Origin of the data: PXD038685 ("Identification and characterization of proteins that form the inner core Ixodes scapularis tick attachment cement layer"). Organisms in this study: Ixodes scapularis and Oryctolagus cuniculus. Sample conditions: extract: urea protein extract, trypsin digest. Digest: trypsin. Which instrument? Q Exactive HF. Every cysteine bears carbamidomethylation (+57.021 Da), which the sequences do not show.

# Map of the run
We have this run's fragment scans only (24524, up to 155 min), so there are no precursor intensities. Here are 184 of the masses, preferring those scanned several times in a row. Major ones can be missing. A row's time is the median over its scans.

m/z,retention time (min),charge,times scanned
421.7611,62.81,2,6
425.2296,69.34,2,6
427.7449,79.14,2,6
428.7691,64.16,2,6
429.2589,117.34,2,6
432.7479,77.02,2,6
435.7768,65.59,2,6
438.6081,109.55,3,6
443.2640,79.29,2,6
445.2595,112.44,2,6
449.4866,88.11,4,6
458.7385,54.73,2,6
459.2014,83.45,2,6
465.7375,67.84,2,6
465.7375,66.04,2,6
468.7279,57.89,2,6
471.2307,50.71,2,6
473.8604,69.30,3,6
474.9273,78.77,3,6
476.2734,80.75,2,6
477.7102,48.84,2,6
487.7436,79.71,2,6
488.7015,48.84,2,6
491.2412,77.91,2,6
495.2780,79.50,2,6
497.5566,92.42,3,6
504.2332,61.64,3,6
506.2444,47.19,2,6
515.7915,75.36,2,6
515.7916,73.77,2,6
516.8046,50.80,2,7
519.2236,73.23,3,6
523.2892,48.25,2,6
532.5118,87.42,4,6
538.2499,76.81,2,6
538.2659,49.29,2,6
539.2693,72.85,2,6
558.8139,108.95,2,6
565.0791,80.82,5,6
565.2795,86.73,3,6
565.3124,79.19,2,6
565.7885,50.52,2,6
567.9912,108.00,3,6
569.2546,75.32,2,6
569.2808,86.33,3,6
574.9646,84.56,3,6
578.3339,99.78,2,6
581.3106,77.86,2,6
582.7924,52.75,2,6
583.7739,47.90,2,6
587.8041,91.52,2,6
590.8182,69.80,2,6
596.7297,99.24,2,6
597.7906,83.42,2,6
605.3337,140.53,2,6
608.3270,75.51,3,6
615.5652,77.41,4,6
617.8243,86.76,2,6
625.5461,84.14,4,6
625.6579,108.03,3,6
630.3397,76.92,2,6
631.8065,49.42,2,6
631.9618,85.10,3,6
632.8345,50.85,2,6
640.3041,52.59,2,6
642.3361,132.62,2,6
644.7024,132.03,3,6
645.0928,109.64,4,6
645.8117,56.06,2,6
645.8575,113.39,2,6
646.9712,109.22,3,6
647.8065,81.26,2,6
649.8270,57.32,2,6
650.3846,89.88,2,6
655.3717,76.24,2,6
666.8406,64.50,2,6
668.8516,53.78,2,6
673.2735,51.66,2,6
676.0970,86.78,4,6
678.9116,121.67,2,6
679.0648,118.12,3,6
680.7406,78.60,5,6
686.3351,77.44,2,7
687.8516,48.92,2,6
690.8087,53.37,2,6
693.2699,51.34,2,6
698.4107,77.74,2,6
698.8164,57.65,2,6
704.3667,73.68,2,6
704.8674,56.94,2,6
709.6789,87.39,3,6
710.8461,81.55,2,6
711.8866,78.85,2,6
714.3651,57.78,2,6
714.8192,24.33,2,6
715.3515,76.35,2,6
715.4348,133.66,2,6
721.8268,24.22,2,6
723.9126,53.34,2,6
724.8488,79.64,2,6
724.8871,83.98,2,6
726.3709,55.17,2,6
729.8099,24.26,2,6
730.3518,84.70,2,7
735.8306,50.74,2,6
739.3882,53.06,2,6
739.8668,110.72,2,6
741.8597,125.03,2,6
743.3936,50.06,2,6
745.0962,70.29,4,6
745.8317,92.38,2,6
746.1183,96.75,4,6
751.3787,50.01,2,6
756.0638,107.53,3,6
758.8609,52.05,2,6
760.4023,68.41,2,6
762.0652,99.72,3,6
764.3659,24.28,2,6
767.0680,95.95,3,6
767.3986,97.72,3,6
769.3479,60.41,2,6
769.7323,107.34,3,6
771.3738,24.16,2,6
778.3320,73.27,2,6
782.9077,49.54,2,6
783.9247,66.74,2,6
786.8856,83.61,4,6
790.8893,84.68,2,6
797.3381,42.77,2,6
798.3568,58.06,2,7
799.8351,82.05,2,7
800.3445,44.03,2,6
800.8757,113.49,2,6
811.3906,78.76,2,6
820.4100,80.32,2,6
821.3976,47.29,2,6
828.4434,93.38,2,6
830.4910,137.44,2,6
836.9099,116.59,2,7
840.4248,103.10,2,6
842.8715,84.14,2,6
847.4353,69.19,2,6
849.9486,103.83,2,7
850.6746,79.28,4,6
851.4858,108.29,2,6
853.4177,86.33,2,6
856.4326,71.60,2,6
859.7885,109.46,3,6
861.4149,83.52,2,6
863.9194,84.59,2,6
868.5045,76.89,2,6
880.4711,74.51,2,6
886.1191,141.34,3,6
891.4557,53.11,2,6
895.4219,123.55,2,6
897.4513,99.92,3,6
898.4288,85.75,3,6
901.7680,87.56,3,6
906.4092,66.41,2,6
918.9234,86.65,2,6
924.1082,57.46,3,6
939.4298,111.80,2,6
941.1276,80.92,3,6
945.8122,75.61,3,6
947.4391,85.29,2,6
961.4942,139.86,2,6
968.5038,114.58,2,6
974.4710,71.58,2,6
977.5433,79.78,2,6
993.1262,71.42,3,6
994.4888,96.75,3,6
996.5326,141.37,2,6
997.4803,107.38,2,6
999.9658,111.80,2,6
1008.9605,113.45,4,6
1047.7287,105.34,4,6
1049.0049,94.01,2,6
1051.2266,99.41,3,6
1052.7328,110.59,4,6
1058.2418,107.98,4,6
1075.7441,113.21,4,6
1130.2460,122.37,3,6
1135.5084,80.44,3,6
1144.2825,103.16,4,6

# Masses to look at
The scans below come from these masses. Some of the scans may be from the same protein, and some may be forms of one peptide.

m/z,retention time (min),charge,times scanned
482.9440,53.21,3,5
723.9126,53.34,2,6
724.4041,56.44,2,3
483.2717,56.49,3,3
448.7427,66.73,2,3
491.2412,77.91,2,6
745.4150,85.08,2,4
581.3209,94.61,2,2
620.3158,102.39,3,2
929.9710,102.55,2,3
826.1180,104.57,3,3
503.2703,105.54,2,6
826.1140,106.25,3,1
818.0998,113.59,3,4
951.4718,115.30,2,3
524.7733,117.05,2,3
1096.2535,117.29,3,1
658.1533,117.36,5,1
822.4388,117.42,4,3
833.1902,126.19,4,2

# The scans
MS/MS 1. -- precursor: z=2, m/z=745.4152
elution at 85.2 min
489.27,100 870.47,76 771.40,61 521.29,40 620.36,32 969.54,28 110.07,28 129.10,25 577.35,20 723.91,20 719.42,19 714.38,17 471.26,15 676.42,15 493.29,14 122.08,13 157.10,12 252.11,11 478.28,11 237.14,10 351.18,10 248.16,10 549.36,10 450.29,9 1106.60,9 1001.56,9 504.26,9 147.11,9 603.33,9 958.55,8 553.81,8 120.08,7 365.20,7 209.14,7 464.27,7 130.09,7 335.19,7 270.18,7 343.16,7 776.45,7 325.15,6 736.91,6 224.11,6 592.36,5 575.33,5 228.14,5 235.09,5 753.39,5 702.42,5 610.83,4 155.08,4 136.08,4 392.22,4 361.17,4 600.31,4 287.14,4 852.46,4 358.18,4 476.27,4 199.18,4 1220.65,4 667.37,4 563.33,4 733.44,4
Matched peaks: y1+ (147.11), y2+ (248.16), y3+ (335.19), y4+ (392.22), y5+ (489.27), y7+ (714.38), y8+ (771.40), y9+ (870.47), y10+ (969.54), y11+ (1106.60), y11++ (553.81), y12+ (1220.65), y12++ (610.83), y13++ (667.37), b1+ (157.10), b2+ (270.18), b4+ (521.29), b5+ (620.36), b6+ (719.42), b7+ (776.45), b9+ (1001.56), y1-NH3+ (130.09), y5-H2O+ (471.26), y6-NH3+ (600.31), y8-H2O+ (753.39), y9-H2O+ (852.46), y10-H2O++ (476.27), b4-NH3+ (504.26), b5-NH3+ (603.33), a1+ (129.10), a4+ (493.29), a5+ (592.36), p-NH3++ (736.91), int(GP) (155.08), int(HV-CO) (209.14), int(NH-CO) (224.11), int(LN) (228.14), int(HV) (237.14), int(NH) (252.11), int(PGST) (343.16), int(NHV) (351.18), int(LNH) (365.20), int(LNHV) (464.27), Imm-H (110.07)
Possible identities:
#1 [Carbamyl]-LLNHVVGPQPGSTK (85%)
Source protein: Putative vitellogenin-2 (A0A4D5RG15)

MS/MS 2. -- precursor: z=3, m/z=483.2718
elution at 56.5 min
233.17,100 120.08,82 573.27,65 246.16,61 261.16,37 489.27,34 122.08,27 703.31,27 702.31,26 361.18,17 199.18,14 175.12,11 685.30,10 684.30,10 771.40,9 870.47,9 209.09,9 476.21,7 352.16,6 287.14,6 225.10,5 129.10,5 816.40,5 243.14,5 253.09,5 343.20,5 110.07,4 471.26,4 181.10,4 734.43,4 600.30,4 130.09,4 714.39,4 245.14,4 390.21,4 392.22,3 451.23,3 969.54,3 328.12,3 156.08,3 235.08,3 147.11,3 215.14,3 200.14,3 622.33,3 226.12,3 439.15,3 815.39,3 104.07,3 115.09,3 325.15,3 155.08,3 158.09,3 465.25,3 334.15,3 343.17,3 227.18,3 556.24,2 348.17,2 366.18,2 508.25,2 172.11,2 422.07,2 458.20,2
Compared with scan 1, this peptide measures about 42.02 Da lighter. Recurring here: that scan's y1+, y4+, y5+, y7+, y8+, y9+ and y10+. Moved by the same mass: scan 1's b7+ to 734.43.
Matched peaks: y1+ (147.11), y4+ (392.22), y5+ (489.27), y5++ (245.14), y7+ (714.39), y8+ (771.40), y9+ (870.47), y10+ (969.54), b2+ (227.18), b7+ (734.43), y1-H2O+ (129.10), y1-NH3+ (130.09), y5-H2O+ (471.26), y6-NH3+ (600.30), a2+ (199.18), Imm-H (110.07)
Possible identities:
#1 LLN[Deamidated]HVVGPQPGSTK (90%)
Source protein: Putative vitellogenin-2 (A0A4D5RG15)

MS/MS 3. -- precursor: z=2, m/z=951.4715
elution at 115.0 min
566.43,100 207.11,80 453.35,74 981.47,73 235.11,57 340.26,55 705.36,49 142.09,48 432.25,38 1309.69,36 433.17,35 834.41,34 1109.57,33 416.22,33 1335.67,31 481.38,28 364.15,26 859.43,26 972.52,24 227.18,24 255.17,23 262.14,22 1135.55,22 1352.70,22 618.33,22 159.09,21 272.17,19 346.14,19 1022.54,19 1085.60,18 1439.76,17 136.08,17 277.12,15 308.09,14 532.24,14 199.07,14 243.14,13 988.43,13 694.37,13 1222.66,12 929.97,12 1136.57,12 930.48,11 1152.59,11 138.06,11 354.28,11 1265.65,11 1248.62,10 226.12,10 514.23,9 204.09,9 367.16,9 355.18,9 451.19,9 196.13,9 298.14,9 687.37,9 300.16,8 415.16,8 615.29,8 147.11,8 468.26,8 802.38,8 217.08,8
Matched peaks: y1+ (147.11), y2+ (262.14), y4+ (432.25), y5+ (618.33), y6+ (705.36), y7+ (834.41), y8+ (981.47), y9+ (1152.59), y11+ (1352.70), b2+ (235.11), b3+ (364.15), b4+ (451.19), y9-NH3+ (1135.55), y11-NH3+ (1335.67), b3-H2O+ (346.14), b4-H2O+ (433.17), b5-H2O+ (532.24), a2+ (207.11), int(ES-H2O) (199.07), int(ES) (217.08), int(FE) (277.12), Imm-W (159.09)
Possible identities:
#1 SFESVSLK[Carbamyl]FESWGLDK (90%)
Source protein: Putative vitellogenin-2 (A0A4D5RG15)

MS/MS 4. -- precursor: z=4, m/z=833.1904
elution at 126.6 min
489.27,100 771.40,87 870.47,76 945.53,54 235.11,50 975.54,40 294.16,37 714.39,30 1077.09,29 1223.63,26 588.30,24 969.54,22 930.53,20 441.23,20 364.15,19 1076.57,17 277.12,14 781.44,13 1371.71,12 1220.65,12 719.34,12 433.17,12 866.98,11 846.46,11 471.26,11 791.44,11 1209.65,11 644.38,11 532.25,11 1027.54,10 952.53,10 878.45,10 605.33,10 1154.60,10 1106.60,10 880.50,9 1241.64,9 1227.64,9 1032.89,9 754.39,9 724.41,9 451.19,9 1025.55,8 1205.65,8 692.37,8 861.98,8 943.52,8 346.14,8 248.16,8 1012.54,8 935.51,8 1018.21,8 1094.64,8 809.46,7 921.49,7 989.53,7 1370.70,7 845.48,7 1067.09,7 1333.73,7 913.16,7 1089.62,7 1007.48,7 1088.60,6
Relative to scan 3, this peptide measures about 1427.80 Da heavier. The peaks in common include scan 3's b2+, b3+ and b4+.
Matched peaks: y2+ (248.16), y5+ (489.27), y7+ (714.39), y8+ (771.40), y9+ (870.47), y10+ (969.54), y11+ (1106.60), y12+ (1220.65), y13+ (1333.73), y16++ (845.48), y18++ (930.53), y20++ (1067.09), y27+++ (989.53), b2+ (235.11), b3+ (364.15), b4+ (451.19), y5-H2O+ (471.26), y11-H2O+ (1088.60), b3-H2O+ (346.14), b4-H2O+ (433.17), b5-H2O+ (532.25), int(FE) (277.12)
Possible identities:
#1 SFESVSLK[Carbamyl]FESWGLDKLLNHVVGPQPGSTK (60%)
#2 SFESVSLKFESWGLDK[Carbamyl]LLNHVVGPQPGSTK (20%)
Localization is not certain.
Source protein: Putative vitellogenin-2 (A0A4D5RG15), if the peptide is right

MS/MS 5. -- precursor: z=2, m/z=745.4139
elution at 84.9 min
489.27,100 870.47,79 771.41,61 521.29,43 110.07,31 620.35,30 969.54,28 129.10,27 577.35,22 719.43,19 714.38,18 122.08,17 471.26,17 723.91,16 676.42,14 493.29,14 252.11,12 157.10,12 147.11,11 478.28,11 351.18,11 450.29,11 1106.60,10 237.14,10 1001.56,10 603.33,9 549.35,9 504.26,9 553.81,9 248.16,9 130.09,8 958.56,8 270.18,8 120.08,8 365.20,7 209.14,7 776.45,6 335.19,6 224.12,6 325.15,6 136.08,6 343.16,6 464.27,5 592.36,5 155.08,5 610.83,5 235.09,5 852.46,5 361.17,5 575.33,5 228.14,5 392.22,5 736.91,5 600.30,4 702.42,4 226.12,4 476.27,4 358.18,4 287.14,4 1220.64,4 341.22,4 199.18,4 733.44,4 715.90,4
The same precursor as scan 1 and at about the same time. Shared peaks include scan 1's y7+, y8+, y9+, y10+, y11+, y11++, y12+ and y12++.
Matched peaks: y1+ (147.11), y2+ (248.16), y3+ (335.19), y4+ (392.22), y5+ (489.27), y7+ (714.38), y8+ (771.41), y9+ (870.47), y10+ (969.54), y11+ (1106.60), y11++ (553.81), y12+ (1220.64), y12++ (610.83), b1+ (157.10), b2+ (270.18), b4+ (521.29), b5+ (620.35), b6+ (719.43), b7+ (776.45), b9+ (1001.56), y1-NH3+ (130.09), y5-H2O+ (471.26), y6-NH3+ (600.30), y9-H2O+ (852.46), y10-H2O++ (476.27), b4-NH3+ (504.26), b5-NH3+ (603.33), a1+ (129.10), a4+ (493.29), a5+ (592.36), p-NH3++ (736.91), int(GP) (155.08), int(HV-CO) (209.14), int(PQ) (226.12), int(LN) (228.14), int(HV) (237.14), int(NH) (252.11), int(PGST) (343.16), int(NHV) (351.18), int(LNH) (365.20), int(LNHV) (464.27), Imm-H (110.07)
Possible identities:
#1 [Carbamyl]-LLNHVVGPQPGSTK (85%)
Source protein: Putative vitellogenin-2 (A0A4D5RG15)

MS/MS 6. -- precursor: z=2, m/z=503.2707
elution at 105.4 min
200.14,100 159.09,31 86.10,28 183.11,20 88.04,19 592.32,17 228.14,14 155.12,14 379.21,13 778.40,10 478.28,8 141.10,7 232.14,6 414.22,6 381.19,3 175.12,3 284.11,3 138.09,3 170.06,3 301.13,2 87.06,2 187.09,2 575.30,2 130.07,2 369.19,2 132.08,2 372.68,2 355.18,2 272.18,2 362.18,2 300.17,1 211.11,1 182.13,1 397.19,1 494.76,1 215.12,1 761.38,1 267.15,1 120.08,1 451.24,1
Matched peaks: y1+ (175.12), y2+ (232.14), y3+ (379.21), y4+ (478.28), y5+ (592.32), y6+ (778.40), b2+ (228.14), b3+ (414.22), y2-NH3+ (215.12), y3-NH3+ (362.18), y5-NH3+ (575.30), y6-NH3+ (761.38), y6-NH3++ (381.19), b2-NH3+ (211.11), b3-NH3+ (397.19), a1+ (87.06), a2+ (200.14), p-NH3++ (494.76), int(LW-CO) (272.18), int(LW) (300.17), int(WN) (301.13), Imm-L/I (86.10), Imm-F (120.08), Imm-W (159.09)
Possible identities:
#1 NLWNVFGR (99%)
Source protein: Putative vitellogenin-2 (A0A4D5RG15)

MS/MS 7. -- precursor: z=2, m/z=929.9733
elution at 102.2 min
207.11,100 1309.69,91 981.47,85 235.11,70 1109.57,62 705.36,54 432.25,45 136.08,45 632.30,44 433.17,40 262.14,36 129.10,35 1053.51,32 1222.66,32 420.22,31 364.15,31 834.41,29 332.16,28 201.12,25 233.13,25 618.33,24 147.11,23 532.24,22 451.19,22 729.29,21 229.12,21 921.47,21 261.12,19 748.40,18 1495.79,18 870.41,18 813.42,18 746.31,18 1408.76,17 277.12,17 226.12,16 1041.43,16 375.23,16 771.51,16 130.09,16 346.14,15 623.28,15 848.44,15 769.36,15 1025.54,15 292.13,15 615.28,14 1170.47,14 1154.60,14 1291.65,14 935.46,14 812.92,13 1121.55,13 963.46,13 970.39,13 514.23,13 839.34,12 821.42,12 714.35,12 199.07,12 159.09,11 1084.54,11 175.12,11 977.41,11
Relative to scan 3, the neutral mass is about 43.00 Da lighter. Recurring here: scan 3's b4+, y1+, y2+, y4+, y5+, y6+, y7+ and y8+. Shifted by that mass: scan 3's y9+ to 1109.57, y11+ to 1309.69.
Matched peaks: y1+ (147.11), y2+ (262.14), y3+ (375.23), y4+ (432.25), y5+ (618.33), y6+ (705.36), y7+ (834.41), y8+ (981.47), y9+ (1109.57), y10+ (1222.66), y11+ (1309.69), y12+ (1408.76), y13+ (1495.79), y13++ (748.40), y14++ (812.92), b2+ (235.11), b3+ (364.15), b4+ (451.19), b9+ (1025.54), b12++ (714.35), y1-H2O+ (129.10), y1-NH3+ (130.09), y8-H2O+ (963.46), b3-H2O+ (346.14), b4-H2O+ (433.17), b5-H2O+ (532.24), a2+ (207.11), int(SL) (201.12), int(LD) (229.12), int(FE) (277.12), Imm-W (159.09), y14++ M+1 (813.42)
Possible identities:
#1 SFESVSLKFESWGLDK (99%)
Source protein: Putative vitellogenin-2 (A0A4D5RG15)

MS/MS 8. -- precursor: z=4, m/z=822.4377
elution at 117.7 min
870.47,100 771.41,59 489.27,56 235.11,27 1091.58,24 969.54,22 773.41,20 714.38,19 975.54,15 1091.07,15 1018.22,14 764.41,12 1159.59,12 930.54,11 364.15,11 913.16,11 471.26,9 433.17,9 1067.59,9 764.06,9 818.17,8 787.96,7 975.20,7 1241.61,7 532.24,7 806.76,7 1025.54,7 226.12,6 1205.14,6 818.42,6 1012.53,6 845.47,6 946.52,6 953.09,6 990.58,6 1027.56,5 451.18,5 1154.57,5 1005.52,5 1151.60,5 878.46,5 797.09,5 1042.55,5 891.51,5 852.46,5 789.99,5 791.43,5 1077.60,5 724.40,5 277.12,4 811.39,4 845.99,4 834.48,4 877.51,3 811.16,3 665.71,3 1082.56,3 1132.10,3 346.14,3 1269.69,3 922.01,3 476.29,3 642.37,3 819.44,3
Compared with scan 7, the neutral mass is about 1427.79 Da heavier. Recurring here: scan 7's b2+, b3+, b4+ and b9+.
Matched peaks: y5+ (489.27), y7+ (714.38), y8+ (771.41), y9+ (870.47), y10+ (969.54), y15++ (787.96), y16++ (845.47), y18++ (930.54), y22++ (1205.14), y25+++ (913.16), y27+++ (975.20), y28+++ (1018.22), b2+ (235.11), b3+ (364.15), b4+ (451.18), b8+ (878.46), b9+ (1025.54), b10+ (1154.57), b11+ (1241.61), b19++ (1091.07), b20++ (1159.59), b20+++ (773.41), y5-H2O+ (471.26), y9-H2O+ (852.46), y18-NH3++ (922.01), b3-H2O+ (346.14), b4-H2O+ (433.17), b5-H2O+ (532.24), b19-NH3++ (1082.56), p-NH3++++ (818.17), int(PQ) (226.12), int(FE) (277.12), int(SLKF) (476.29), p-NH3++++ M+1 (818.42), y27+++ M+1 (975.54), b19++ M+1 (1091.58)
Possible identities:
#1 SFESVSLKFESWGLDKLLNHVVGPQPGSTK (99%)
Source protein: Putative vitellogenin-2 (A0A4D5RG15)

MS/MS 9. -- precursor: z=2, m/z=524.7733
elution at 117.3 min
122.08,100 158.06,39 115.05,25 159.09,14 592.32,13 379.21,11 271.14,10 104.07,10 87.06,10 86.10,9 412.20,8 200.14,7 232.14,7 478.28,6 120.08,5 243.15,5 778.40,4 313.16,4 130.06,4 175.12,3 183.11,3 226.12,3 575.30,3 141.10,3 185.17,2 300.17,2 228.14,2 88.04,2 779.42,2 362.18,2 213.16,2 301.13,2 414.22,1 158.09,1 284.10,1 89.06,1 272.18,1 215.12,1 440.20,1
Compared with scan 6, the neutral mass is about 43.01 Da heavier. Recurring here: that scan's y1+, y2+, y3+, y4+, y5+ and y6+. Shifted by that mass: that scan's b2+ to 271.14.
Matched peaks: y1+ (175.12), y2+ (232.14), y3+ (379.21), y4+ (478.28), y5+ (592.32), y6+ (778.40), b1+ (158.06), b2+ (271.14), y1-NH3+ (158.09), y2-NH3+ (215.12), y3-NH3+ (362.18), y5-NH3+ (575.30), b3-NH3+ (440.20), a1+ (130.06), a2+ (243.15), int(LW-CO) (272.18), int(LW) (300.17), int(WN) (301.13), int(LWN) (414.22), Imm-L/I (86.10), Imm-N (87.06), Imm-F (120.08), Imm-W (159.09)
Possible identities:
#1 [Carbamyl]-NLWNVFGR (90%)
Source protein: Putative vitellogenin-2 (A0A4D5RG15)

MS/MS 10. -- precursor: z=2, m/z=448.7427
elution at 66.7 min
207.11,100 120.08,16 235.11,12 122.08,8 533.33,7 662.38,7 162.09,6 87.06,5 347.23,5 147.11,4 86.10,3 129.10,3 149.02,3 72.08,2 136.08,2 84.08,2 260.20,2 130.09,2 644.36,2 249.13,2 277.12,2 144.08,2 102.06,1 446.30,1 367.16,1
Against scan 7, the neutral mass is about 962.46 Da lighter. Recurring here: scan 7's b2+ and y1+. Shifted by that mass: that scan's y10+ to 260.20 (y2+ here), y11+ to 347.23 (y3+ here), y12+ to 446.30 (y4+ here), y13+ to 533.33 (y5+ here).
Matched peaks: y1+ (147.11), y2+ (260.20), y3+ (347.23), y4+ (446.30), y5+ (533.33), y6+ (662.38), b2+ (235.11), y1-H2O+ (129.10), y1-NH3+ (130.09), y6-H2O+ (644.36), a2+ (207.11), int(FE-CO) (249.13), int(FE) (277.12), Imm-V (72.08), Imm-K-NH3 (84.08), Imm-L/I (86.10), Imm-E (102.06), Imm-F (120.08)
Possible identities:
#1 SFESVSLK (99%)
Source protein: Putative vitellogenin-2 (A0A4D5RG15)

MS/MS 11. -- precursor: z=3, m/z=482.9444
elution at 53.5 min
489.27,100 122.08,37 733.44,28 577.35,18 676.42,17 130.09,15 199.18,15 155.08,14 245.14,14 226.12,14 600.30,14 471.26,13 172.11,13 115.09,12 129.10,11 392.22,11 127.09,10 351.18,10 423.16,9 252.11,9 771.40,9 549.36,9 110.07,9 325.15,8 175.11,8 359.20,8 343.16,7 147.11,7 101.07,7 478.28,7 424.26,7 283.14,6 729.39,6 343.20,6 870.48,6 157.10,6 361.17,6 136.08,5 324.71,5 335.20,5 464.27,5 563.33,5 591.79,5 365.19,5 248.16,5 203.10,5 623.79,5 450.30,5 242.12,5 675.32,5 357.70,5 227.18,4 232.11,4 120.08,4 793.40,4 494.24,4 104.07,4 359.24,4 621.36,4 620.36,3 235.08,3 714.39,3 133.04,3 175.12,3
Compared with scan 2, the neutral mass is about 0.98 Da lighter. Recurring here: scan 2's b2+, y1+, y4+, y5+, y5++, y7+, y8+ and y9+. Shifted by that mass: that scan's b7+ to 733.44.
Matched peaks: y1+ (147.11), y2+ (248.16), y3+ (335.20), y4+ (392.22), y5+ (489.27), y5++ (245.14), y7+ (714.39), y7++ (357.70), y8+ (771.40), y9+ (870.48), b2+ (227.18), b4+ (478.28), b5+ (577.35), b6+ (676.42), b7+ (733.44), y1-H2O+ (129.10), y1-NH3+ (130.09), y5-H2O+ (471.26), y6-NH3+ (600.30), a2+ (199.18), a5+ (549.36), int(GP-CO) (127.09), int(GP) (155.08), int(VG) (157.10), int(PQ) (226.12), int(PGS) (242.12), int(NH) (252.11), int(GPQ) (283.14), int(PGST) (343.16), int(NHV) (351.18), int(LNH) (365.19), int(LNHV) (464.27), Imm-Q (101.07), Imm-H (110.07)
Possible identities:
#1 LLNHVVGPQPGSTK (99%)
Source protein: Putative vitellogenin-2 (A0A4D5RG15)

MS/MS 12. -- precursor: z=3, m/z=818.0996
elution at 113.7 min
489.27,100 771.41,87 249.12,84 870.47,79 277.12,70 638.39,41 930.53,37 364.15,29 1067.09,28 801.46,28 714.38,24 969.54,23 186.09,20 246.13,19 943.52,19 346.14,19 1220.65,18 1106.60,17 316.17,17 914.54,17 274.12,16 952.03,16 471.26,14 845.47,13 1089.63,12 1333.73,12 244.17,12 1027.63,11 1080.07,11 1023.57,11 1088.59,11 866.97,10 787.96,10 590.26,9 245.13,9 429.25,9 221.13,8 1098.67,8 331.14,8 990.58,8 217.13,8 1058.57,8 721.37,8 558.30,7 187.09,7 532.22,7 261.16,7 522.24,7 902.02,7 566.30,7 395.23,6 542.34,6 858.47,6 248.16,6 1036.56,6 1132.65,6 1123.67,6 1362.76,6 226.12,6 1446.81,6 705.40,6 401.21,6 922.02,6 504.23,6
Matched peaks: none
Possible identities: unknown

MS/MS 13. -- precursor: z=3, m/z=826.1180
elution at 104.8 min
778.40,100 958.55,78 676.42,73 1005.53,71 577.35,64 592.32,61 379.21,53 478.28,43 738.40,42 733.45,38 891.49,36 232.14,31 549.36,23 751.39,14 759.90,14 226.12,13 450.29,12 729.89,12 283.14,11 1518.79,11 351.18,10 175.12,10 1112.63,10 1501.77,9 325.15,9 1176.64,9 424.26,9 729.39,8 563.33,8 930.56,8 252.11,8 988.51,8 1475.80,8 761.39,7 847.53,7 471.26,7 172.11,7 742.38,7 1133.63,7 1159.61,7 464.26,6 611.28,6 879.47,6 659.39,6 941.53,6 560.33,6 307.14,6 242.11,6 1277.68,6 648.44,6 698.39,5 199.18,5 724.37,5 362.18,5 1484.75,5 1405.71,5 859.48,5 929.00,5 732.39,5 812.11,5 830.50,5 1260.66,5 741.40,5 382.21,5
Relative to scan 9, the neutral mass is about 1427.80 Da heavier. The peaks in common include scan 9's y1+, y2+, y3+, y5+ and y6+.
Matched peaks: y1+ (175.12), y2+ (232.14), y3+ (379.21), y5+ (592.32), y6+ (778.40), y7+ (891.49), y8+ (1005.53), y9+ (1176.64), y10+ (1277.68), y13+ (1518.79), y13++ (759.90), b4+ (478.28), b5+ (577.35), b6+ (676.42), b7+ (733.45), b9+ (958.55), b11+ (1112.63), y3-NH3+ (362.18), y8-NH3+ (988.51), y9-NH3+ (1159.61), y10-NH3+ (1260.66), y13-NH3+ (1501.77), y13-NH3++ (751.39), b5-NH3+ (560.33), b6-NH3+ (659.39), b9-NH3+ (941.53), a2+ (199.18), a5+ (549.36), a9+ (930.56), int(PQ) (226.12), int(PGS) (242.11), int(NH) (252.11), int(GPQ) (283.14), int(NHV) (351.18), int(VGPQ) (382.21), int(LNHV) (464.26)
Possible identities:
#1 LLNHVVGPQPGSTK[Carbamyl]NLWNVFGR (90%)
Source protein: Putative vitellogenin-2 (A0A4D5RG15)

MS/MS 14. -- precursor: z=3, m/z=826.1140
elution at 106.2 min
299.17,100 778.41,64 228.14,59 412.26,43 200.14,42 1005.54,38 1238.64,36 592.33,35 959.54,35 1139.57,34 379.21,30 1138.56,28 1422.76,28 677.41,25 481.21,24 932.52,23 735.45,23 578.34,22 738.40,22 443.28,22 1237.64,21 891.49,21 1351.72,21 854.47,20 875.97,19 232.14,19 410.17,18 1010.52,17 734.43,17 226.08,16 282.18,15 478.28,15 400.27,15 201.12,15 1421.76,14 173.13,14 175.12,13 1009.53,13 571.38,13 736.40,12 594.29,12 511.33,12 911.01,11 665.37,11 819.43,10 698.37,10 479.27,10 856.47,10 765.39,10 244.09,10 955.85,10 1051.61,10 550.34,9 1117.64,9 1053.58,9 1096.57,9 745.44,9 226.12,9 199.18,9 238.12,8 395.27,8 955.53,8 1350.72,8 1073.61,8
Matched peaks: y1+ (175.12), y2+ (232.14), y3+ (379.21), y5+ (592.33), y6+ (778.41), y7+ (891.49), y8+ (1005.54), b4+ (478.28), b14++ (736.40), a2+ (199.18)
Possible identities:
#1 LLNHVVGPQPGSTK[Carbamyl]NLWNVFGR (35%)
Source protein: Putative vitellogenin-2 (A0A4D5RG15), if the peptide is right

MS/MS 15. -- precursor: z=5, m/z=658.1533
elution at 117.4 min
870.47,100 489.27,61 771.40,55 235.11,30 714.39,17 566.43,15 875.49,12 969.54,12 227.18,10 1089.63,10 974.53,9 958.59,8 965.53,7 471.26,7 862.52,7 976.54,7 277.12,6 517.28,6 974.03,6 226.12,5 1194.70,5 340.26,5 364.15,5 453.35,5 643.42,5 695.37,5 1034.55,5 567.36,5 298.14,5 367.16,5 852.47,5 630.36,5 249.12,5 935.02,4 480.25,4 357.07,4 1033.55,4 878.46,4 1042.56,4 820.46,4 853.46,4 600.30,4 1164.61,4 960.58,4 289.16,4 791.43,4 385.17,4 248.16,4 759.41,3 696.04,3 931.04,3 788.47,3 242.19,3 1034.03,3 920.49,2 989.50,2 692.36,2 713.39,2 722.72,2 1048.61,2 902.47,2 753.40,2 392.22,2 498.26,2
The same neutral mass as scan 8, in a different charge state and at about the same time. Recurring here: scan 8's b2+, b3+, b8+, y5+, y7+, y8+, y9+ and y10+.
Matched peaks: y2+ (248.16), y4+ (392.22), y5+ (489.27), y7+ (714.39), y8+ (771.40), y9+ (870.47), y10+ (969.54), b2+ (235.11), b3+ (364.15), b8+ (878.46), y5-H2O+ (471.26), y6-NH3+ (600.30), y8-H2O+ (753.40), y9-H2O+ (852.47), int(PQ) (226.12), int(LL) (227.18), int(LK) (242.19), int(FE-CO) (249.12), int(FE) (277.12)
Possible identities:
#1 SFESVSLKFESWGLDKLLNHVVGPQPGSTK (90%)
Source protein: Putative vitellogenin-2 (A0A4D5RG15)

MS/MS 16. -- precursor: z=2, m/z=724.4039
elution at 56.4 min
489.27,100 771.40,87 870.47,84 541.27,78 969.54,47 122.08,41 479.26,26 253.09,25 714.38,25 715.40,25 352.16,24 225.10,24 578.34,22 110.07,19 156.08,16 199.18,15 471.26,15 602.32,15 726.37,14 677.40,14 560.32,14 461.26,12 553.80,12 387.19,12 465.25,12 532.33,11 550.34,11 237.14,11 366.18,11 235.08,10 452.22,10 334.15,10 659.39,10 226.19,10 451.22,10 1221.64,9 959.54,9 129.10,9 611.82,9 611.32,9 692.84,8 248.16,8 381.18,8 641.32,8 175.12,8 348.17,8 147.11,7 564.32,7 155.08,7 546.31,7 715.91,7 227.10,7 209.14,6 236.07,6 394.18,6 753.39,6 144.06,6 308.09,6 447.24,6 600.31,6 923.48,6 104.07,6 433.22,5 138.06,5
Same neutral mass as scan 2, in a different charge state and at about the same time. The peaks in common include that scan's y1+, y5+, y7+, y8+, y9+ and y10+.
Matched peaks: y1+ (147.11), y2+ (248.16), y5+ (489.27), y7+ (714.38), y8+ (771.40), y9+ (870.47), y10+ (969.54), y11++ (553.80), y12+ (1221.64), y12++ (611.32), b4+ (479.26), b5+ (578.34), b6+ (677.40), b9+ (959.54), y1-H2O+ (129.10), y5-H2O+ (471.26), y6-NH3+ (600.31), y8-H2O+ (753.39), y12-H2O++ (602.32), b4-H2O+ (461.26), b5-H2O+ (560.32), b6-H2O+ (659.39), a2+ (199.18), a5+ (550.34), p-H2O++ (715.40), int(GP) (155.08), int(HV-CO) (209.14), int(N[Deamidated]H-CO) (225.10), int(HV) (237.14), int(N[Deamidated]H) (253.09), int(N[Deamidated]HV) (352.16), int(LN[Deamidated]H) (366.18), int(LN[Deamidated]HV) (465.25), Imm-H (110.07), y12++ M+1 (611.82)
Possible identities:
#1 LLN[Deamidated]HVVGPQPGSTK (99%)
Source protein: Putative vitellogenin-2 (A0A4D5RG15)

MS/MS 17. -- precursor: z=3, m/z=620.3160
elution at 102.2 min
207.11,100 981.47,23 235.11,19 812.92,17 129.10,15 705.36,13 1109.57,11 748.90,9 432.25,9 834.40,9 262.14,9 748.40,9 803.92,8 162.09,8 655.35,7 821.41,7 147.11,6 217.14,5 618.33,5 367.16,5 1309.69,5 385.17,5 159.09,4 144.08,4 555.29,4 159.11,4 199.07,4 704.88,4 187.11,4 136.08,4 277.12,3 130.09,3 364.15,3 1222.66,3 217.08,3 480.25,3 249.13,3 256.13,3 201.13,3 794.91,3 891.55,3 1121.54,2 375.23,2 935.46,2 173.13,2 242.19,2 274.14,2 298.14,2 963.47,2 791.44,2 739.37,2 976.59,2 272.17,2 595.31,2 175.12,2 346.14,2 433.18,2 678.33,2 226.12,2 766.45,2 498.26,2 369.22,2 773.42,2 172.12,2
Same neutral mass as scan 7, in a different charge state and at about the same time. Shared peaks include that scan's y6+, y7+, y8+, y9+, y10+, y11+, y13++ and y14++.
Matched peaks: y1+ (147.11), y2+ (262.14), y3+ (375.23), y4+ (432.25), y5+ (618.33), y6+ (705.36), y7+ (834.40), y8+ (981.47), y9+ (1109.57), y9++ (555.29), y10+ (1222.66), y11+ (1309.69), y11++ (655.35), y12++ (704.88), y13++ (748.40), y14++ (812.92), b2+ (235.11), b3+ (364.15), y1-H2O+ (129.10), y1-NH3+ (130.09), y8-H2O+ (963.47), y14-H2O++ (803.92), b3-H2O+ (346.14), b4-H2O+ (433.18), a2+ (207.11), int(SV-CO) (159.11), int(SL-CO) (173.13), int(SV) (187.11), int(ES-H2O) (199.07), int(SL) (201.13), int(ES) (217.08), int(LK) (242.19), int(FE-CO) (249.13), int(SVS-H2O) (256.13), int(SVS) (274.14), int(FE) (277.12), Imm-W (159.09), y13++ M+1 (748.90)
Possible identities:
#1 SFESVSLKFESWGLDK (99%)
Source protein: Putative vitellogenin-2 (A0A4D5RG15)

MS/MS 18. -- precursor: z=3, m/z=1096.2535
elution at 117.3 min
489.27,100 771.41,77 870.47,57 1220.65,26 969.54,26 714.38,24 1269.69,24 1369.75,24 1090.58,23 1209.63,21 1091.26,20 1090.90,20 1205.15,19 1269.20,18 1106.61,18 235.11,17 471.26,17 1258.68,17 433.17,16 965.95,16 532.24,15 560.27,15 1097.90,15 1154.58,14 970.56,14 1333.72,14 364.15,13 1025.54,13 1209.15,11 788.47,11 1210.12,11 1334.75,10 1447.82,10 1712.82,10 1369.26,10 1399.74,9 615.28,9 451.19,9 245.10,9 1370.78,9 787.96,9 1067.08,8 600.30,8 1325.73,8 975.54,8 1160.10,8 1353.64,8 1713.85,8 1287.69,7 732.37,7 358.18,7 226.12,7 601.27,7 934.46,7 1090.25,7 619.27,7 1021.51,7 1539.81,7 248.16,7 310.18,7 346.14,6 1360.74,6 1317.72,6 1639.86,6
The same neutral mass as scan 15, at another charge and at about the same time. The peaks in common include that scan's b2+, b3+, y2+, y5+, y7+, y8+, y9+ and y10+.
Matched peaks: y2+ (248.16), y5+ (489.27), y7+ (714.38), y8+ (771.41), y9+ (870.47), y10+ (969.54), y11+ (1106.61), y12+ (1220.65), y13+ (1333.72), y15++ (787.96), y20++ (1067.08), y22++ (1205.15), y23++ (1269.20), y24++ (1325.73), y25++ (1369.26), b2+ (235.11), b3+ (364.15), b4+ (451.19), b9+ (1025.54), b10+ (1154.58), b15+ (1712.82), b21++ (1209.15), b22++ (1258.68), b25++ (1399.74), y5-H2O+ (471.26), y6-NH3+ (600.30), y25-NH3++ (1360.74), b3-H2O+ (346.14), b4-H2O+ (433.17), b5-H2O+ (532.24), b6-H2O+ (619.27), b7-H2O+ (732.37), p-H2O+++ (1090.25), p-NH3+++ (1090.58), int(PQ) (226.12), y15++ M+1 (788.47), y25++ M+1 (1369.75)
Possible identities:
#1 SFESVSLKFESWGLDKLLNHVVGPQPGSTK (99%)
Source protein: Putative vitellogenin-2 (A0A4D5RG15)

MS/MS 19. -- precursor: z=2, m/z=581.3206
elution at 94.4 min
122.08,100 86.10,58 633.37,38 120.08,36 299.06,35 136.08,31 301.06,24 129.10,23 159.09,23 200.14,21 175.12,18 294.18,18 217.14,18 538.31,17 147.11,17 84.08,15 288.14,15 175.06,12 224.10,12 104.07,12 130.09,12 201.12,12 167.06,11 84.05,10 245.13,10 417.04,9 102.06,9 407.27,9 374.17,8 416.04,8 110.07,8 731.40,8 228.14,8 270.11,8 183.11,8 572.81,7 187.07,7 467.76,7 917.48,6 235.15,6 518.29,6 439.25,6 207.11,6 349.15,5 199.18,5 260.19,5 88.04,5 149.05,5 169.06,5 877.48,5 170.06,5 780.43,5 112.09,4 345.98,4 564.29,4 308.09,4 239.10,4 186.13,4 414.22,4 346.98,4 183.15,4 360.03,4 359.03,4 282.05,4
Matched peaks: none
Possible identities: no reliable match

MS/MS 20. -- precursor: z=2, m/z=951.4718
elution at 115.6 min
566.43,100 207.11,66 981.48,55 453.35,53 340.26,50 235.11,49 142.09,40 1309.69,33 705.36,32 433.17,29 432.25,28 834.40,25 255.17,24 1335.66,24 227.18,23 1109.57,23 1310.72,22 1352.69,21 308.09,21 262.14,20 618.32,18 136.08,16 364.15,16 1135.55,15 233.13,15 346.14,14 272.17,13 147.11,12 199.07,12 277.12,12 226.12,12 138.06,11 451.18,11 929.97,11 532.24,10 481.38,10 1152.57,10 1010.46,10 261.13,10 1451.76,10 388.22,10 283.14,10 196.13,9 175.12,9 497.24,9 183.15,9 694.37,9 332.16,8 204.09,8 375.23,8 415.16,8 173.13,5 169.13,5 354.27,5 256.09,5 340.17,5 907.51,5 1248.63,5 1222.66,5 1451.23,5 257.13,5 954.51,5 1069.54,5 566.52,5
The same precursor as scan 3. Recurring here: that scan's y2+, y4+, y5+, y6+, y7+, y8+, y9+ and y11+.
Matched peaks: y1+ (147.11), y2+ (262.14), y3+ (375.23), y4+ (432.25), y5+ (618.32), y6+ (705.36), y7+ (834.40), y8+ (981.48), y9+ (1152.57), y11+ (1352.69), y12+ (1451.76), b2+ (235.11), b3+ (364.15), b4+ (451.18), y9-NH3+ (1135.55), y10-NH3+ (1248.63), y11-NH3+ (1335.66), b3-H2O+ (346.14), b4-H2O+ (433.17), b5-H2O+ (532.24), a2+ (207.11), int(FE) (277.12)
Possible identities:
#1 SFESVSLK[Carbamyl]FESWGLDK (90%)
Source protein: Putative vitellogenin-2 (A0A4D5RG15)

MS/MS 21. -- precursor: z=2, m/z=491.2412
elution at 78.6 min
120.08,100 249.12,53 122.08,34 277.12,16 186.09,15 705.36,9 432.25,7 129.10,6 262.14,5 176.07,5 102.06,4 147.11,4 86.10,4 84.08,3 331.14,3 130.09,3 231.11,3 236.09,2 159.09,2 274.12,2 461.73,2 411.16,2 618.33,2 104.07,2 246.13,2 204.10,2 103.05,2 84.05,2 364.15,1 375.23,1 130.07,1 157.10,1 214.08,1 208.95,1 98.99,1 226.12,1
Relative to scan 17, the neutral mass is about 877.46 Da lighter. The peaks in common include scan 17's y1+, y2+, y3+, y4+, y5+ and y6+.
Matched peaks: y1+ (147.11), y2+ (262.14), y3+ (375.23), y4+ (432.25), y5+ (618.33), y6+ (705.36), b2+ (277.12), b3+ (364.15), y1-H2O+ (129.10), y1-NH3+ (130.09), a2+ (249.12), int(SW-CO) (246.13), int(SW) (274.12), int(SWG) (331.14), Imm-E-H2O (84.05), Imm-K-NH3 (84.08), Imm-L/I (86.10), Imm-E (102.06), Imm-F (120.08), Imm-W (159.09)
Possible identities:
#1 FESWGLDK (99%)
Source protein: Putative vitellogenin-2 (A0A4D5RG15)

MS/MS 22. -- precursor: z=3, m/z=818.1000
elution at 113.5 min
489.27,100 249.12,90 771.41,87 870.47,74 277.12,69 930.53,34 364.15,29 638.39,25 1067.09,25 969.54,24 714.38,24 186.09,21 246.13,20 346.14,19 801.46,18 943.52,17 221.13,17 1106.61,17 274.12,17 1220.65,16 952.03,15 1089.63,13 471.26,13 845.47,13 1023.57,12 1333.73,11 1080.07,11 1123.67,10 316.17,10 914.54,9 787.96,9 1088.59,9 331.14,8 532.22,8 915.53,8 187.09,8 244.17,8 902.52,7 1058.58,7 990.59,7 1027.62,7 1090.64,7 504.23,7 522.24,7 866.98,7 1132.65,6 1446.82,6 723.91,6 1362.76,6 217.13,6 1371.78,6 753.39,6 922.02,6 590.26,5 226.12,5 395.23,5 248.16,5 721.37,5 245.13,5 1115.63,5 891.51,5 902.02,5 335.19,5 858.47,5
Matched peaks: none
Possible identities: not identified

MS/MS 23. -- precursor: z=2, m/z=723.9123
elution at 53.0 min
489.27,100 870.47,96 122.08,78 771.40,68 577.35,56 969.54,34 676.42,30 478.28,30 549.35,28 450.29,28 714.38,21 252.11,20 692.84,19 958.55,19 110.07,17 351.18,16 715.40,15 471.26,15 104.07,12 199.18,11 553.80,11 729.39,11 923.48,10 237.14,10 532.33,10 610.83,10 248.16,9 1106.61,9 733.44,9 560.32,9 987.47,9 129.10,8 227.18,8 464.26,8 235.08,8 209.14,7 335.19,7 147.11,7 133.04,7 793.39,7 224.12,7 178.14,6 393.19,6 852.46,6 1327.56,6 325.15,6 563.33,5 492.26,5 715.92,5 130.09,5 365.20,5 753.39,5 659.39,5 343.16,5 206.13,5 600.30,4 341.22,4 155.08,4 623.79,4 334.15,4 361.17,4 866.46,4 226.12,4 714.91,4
Same neutral mass as scan 11, at another charge. Recurring here: scan 11's b7+, y1+, y2+, y3+, y5+, y7+, y8+ and y9+.
Matched peaks: y1+ (147.11), y2+ (248.16), y3+ (335.19), y5+ (489.27), y7+ (714.38), y8+ (771.40), y9+ (870.47), y10+ (969.54), y11+ (1106.61), y11++ (553.80), y12++ (610.83), b2+ (227.18), b3+ (341.22), b4+ (478.28), b5+ (577.35), b6+ (676.42), b7+ (733.44), b9+ (958.55), y1-H2O+ (129.10), y1-NH3+ (130.09), y5-H2O+ (471.26), y6-NH3+ (600.30), y8-H2O+ (753.39), y9-H2O+ (852.46), b5-NH3+ (560.32), b6-NH3+ (659.39), a2+ (199.18), a4+ (450.29), a5+ (549.35), p-H2O++ (714.91), p-NH3++ (715.40), int(GP) (155.08), int(HV-CO) (209.14), int(NH-CO) (224.12), int(PQ) (226.12), int(HV) (237.14), int(NH) (252.11), int(PGST) (343.16), int(NHV) (351.18), int(LNH) (365.20), int(LNHV) (464.26), Imm-H (110.07)
Possible identities:
#1 LLNHVVGPQPGSTK (99%)
Source protein: Putative vitellogenin-2 (A0A4D5RG15)

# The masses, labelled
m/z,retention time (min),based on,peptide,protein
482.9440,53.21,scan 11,LLNHVVGPQPGSTK,Putative vitellogenin-2 (A0A4D5RG15)
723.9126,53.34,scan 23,LLNHVVGPQPGSTK,Putative vitellogenin-2 (A0A4D5RG15)
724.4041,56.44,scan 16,LLN[Deamidated]HVVGPQPGSTK,Putative vitellogenin-2 (A0A4D5RG15)
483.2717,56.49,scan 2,LLN[Deamidated]HVVGPQPGSTK,Putative vitellogenin-2 (A0A4D5RG15)
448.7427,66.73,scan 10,SFESVSLK,Putative vitellogenin-2 (A0A4D5RG15)
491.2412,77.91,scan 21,FESWGLDK,Putative vitellogenin-2 (A0A4D5RG15)
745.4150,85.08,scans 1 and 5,[Carbamyl]-LLNHVVGPQPGSTK,Putative vitellogenin-2 (A0A4D5RG15)
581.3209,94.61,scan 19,unassigned,-
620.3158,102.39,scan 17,SFESVSLKFESWGLDK,Putative vitellogenin-2 (A0A4D5RG15)
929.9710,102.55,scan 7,SFESVSLKFESWGLDK,Putative vitellogenin-2 (A0A4D5RG15)
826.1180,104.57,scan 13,LLNHVVGPQPGSTK[Carbamyl]NLWNVFGR,Putative vitellogenin-2 (A0A4D5RG15)
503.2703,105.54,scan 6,NLWNVFGR,Putative vitellogenin-2 (A0A4D5RG15)
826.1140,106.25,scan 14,LLNHVVGPQPGSTK[Carbamyl]NLWNVFGR (only a guess),"Putative vitellogenin-2 (A0A4D5RG15), if the peptide is right"
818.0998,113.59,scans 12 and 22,unassigned,-
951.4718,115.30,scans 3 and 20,SFESVSLK[Carbamyl]FESWGLDK,Putative vitellogenin-2 (A0A4D5RG15)
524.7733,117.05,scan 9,[Carbamyl]-NLWNVFGR,Putative vitellogenin-2 (A0A4D5RG15)
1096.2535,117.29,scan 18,SFESVSLKFESWGLDKLLNHVVGPQPGSTK,Putative vitellogenin-2 (A0A4D5RG15)
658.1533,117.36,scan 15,SFESVSLKFESWGLDKLLNHVVGPQPGSTK,Putative vitellogenin-2 (A0A4D5RG15)
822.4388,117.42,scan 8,SFESVSLKFESWGLDKLLNHVVGPQPGSTK,Putative vitellogenin-2 (A0A4D5RG15)
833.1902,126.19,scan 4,SFESVSLK[Carbamyl]FESWGLDKLLNHVVGPQPGSTK (uncertain),"Putative vitellogenin-2 (A0A4D5RG15), if the peptide is right"

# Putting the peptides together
- Scans 1, 2, 3, 5, 6, 7, 8, 9, 10, 11, 13, 15, 16, 17, 18, 20, 21 and 23: 7 peptides of Putative vitellogenin-2 (A0A4D5RG15). These scans cover residues 704-741 of its 1537 residues. Scans 4 and 14 may belong here too.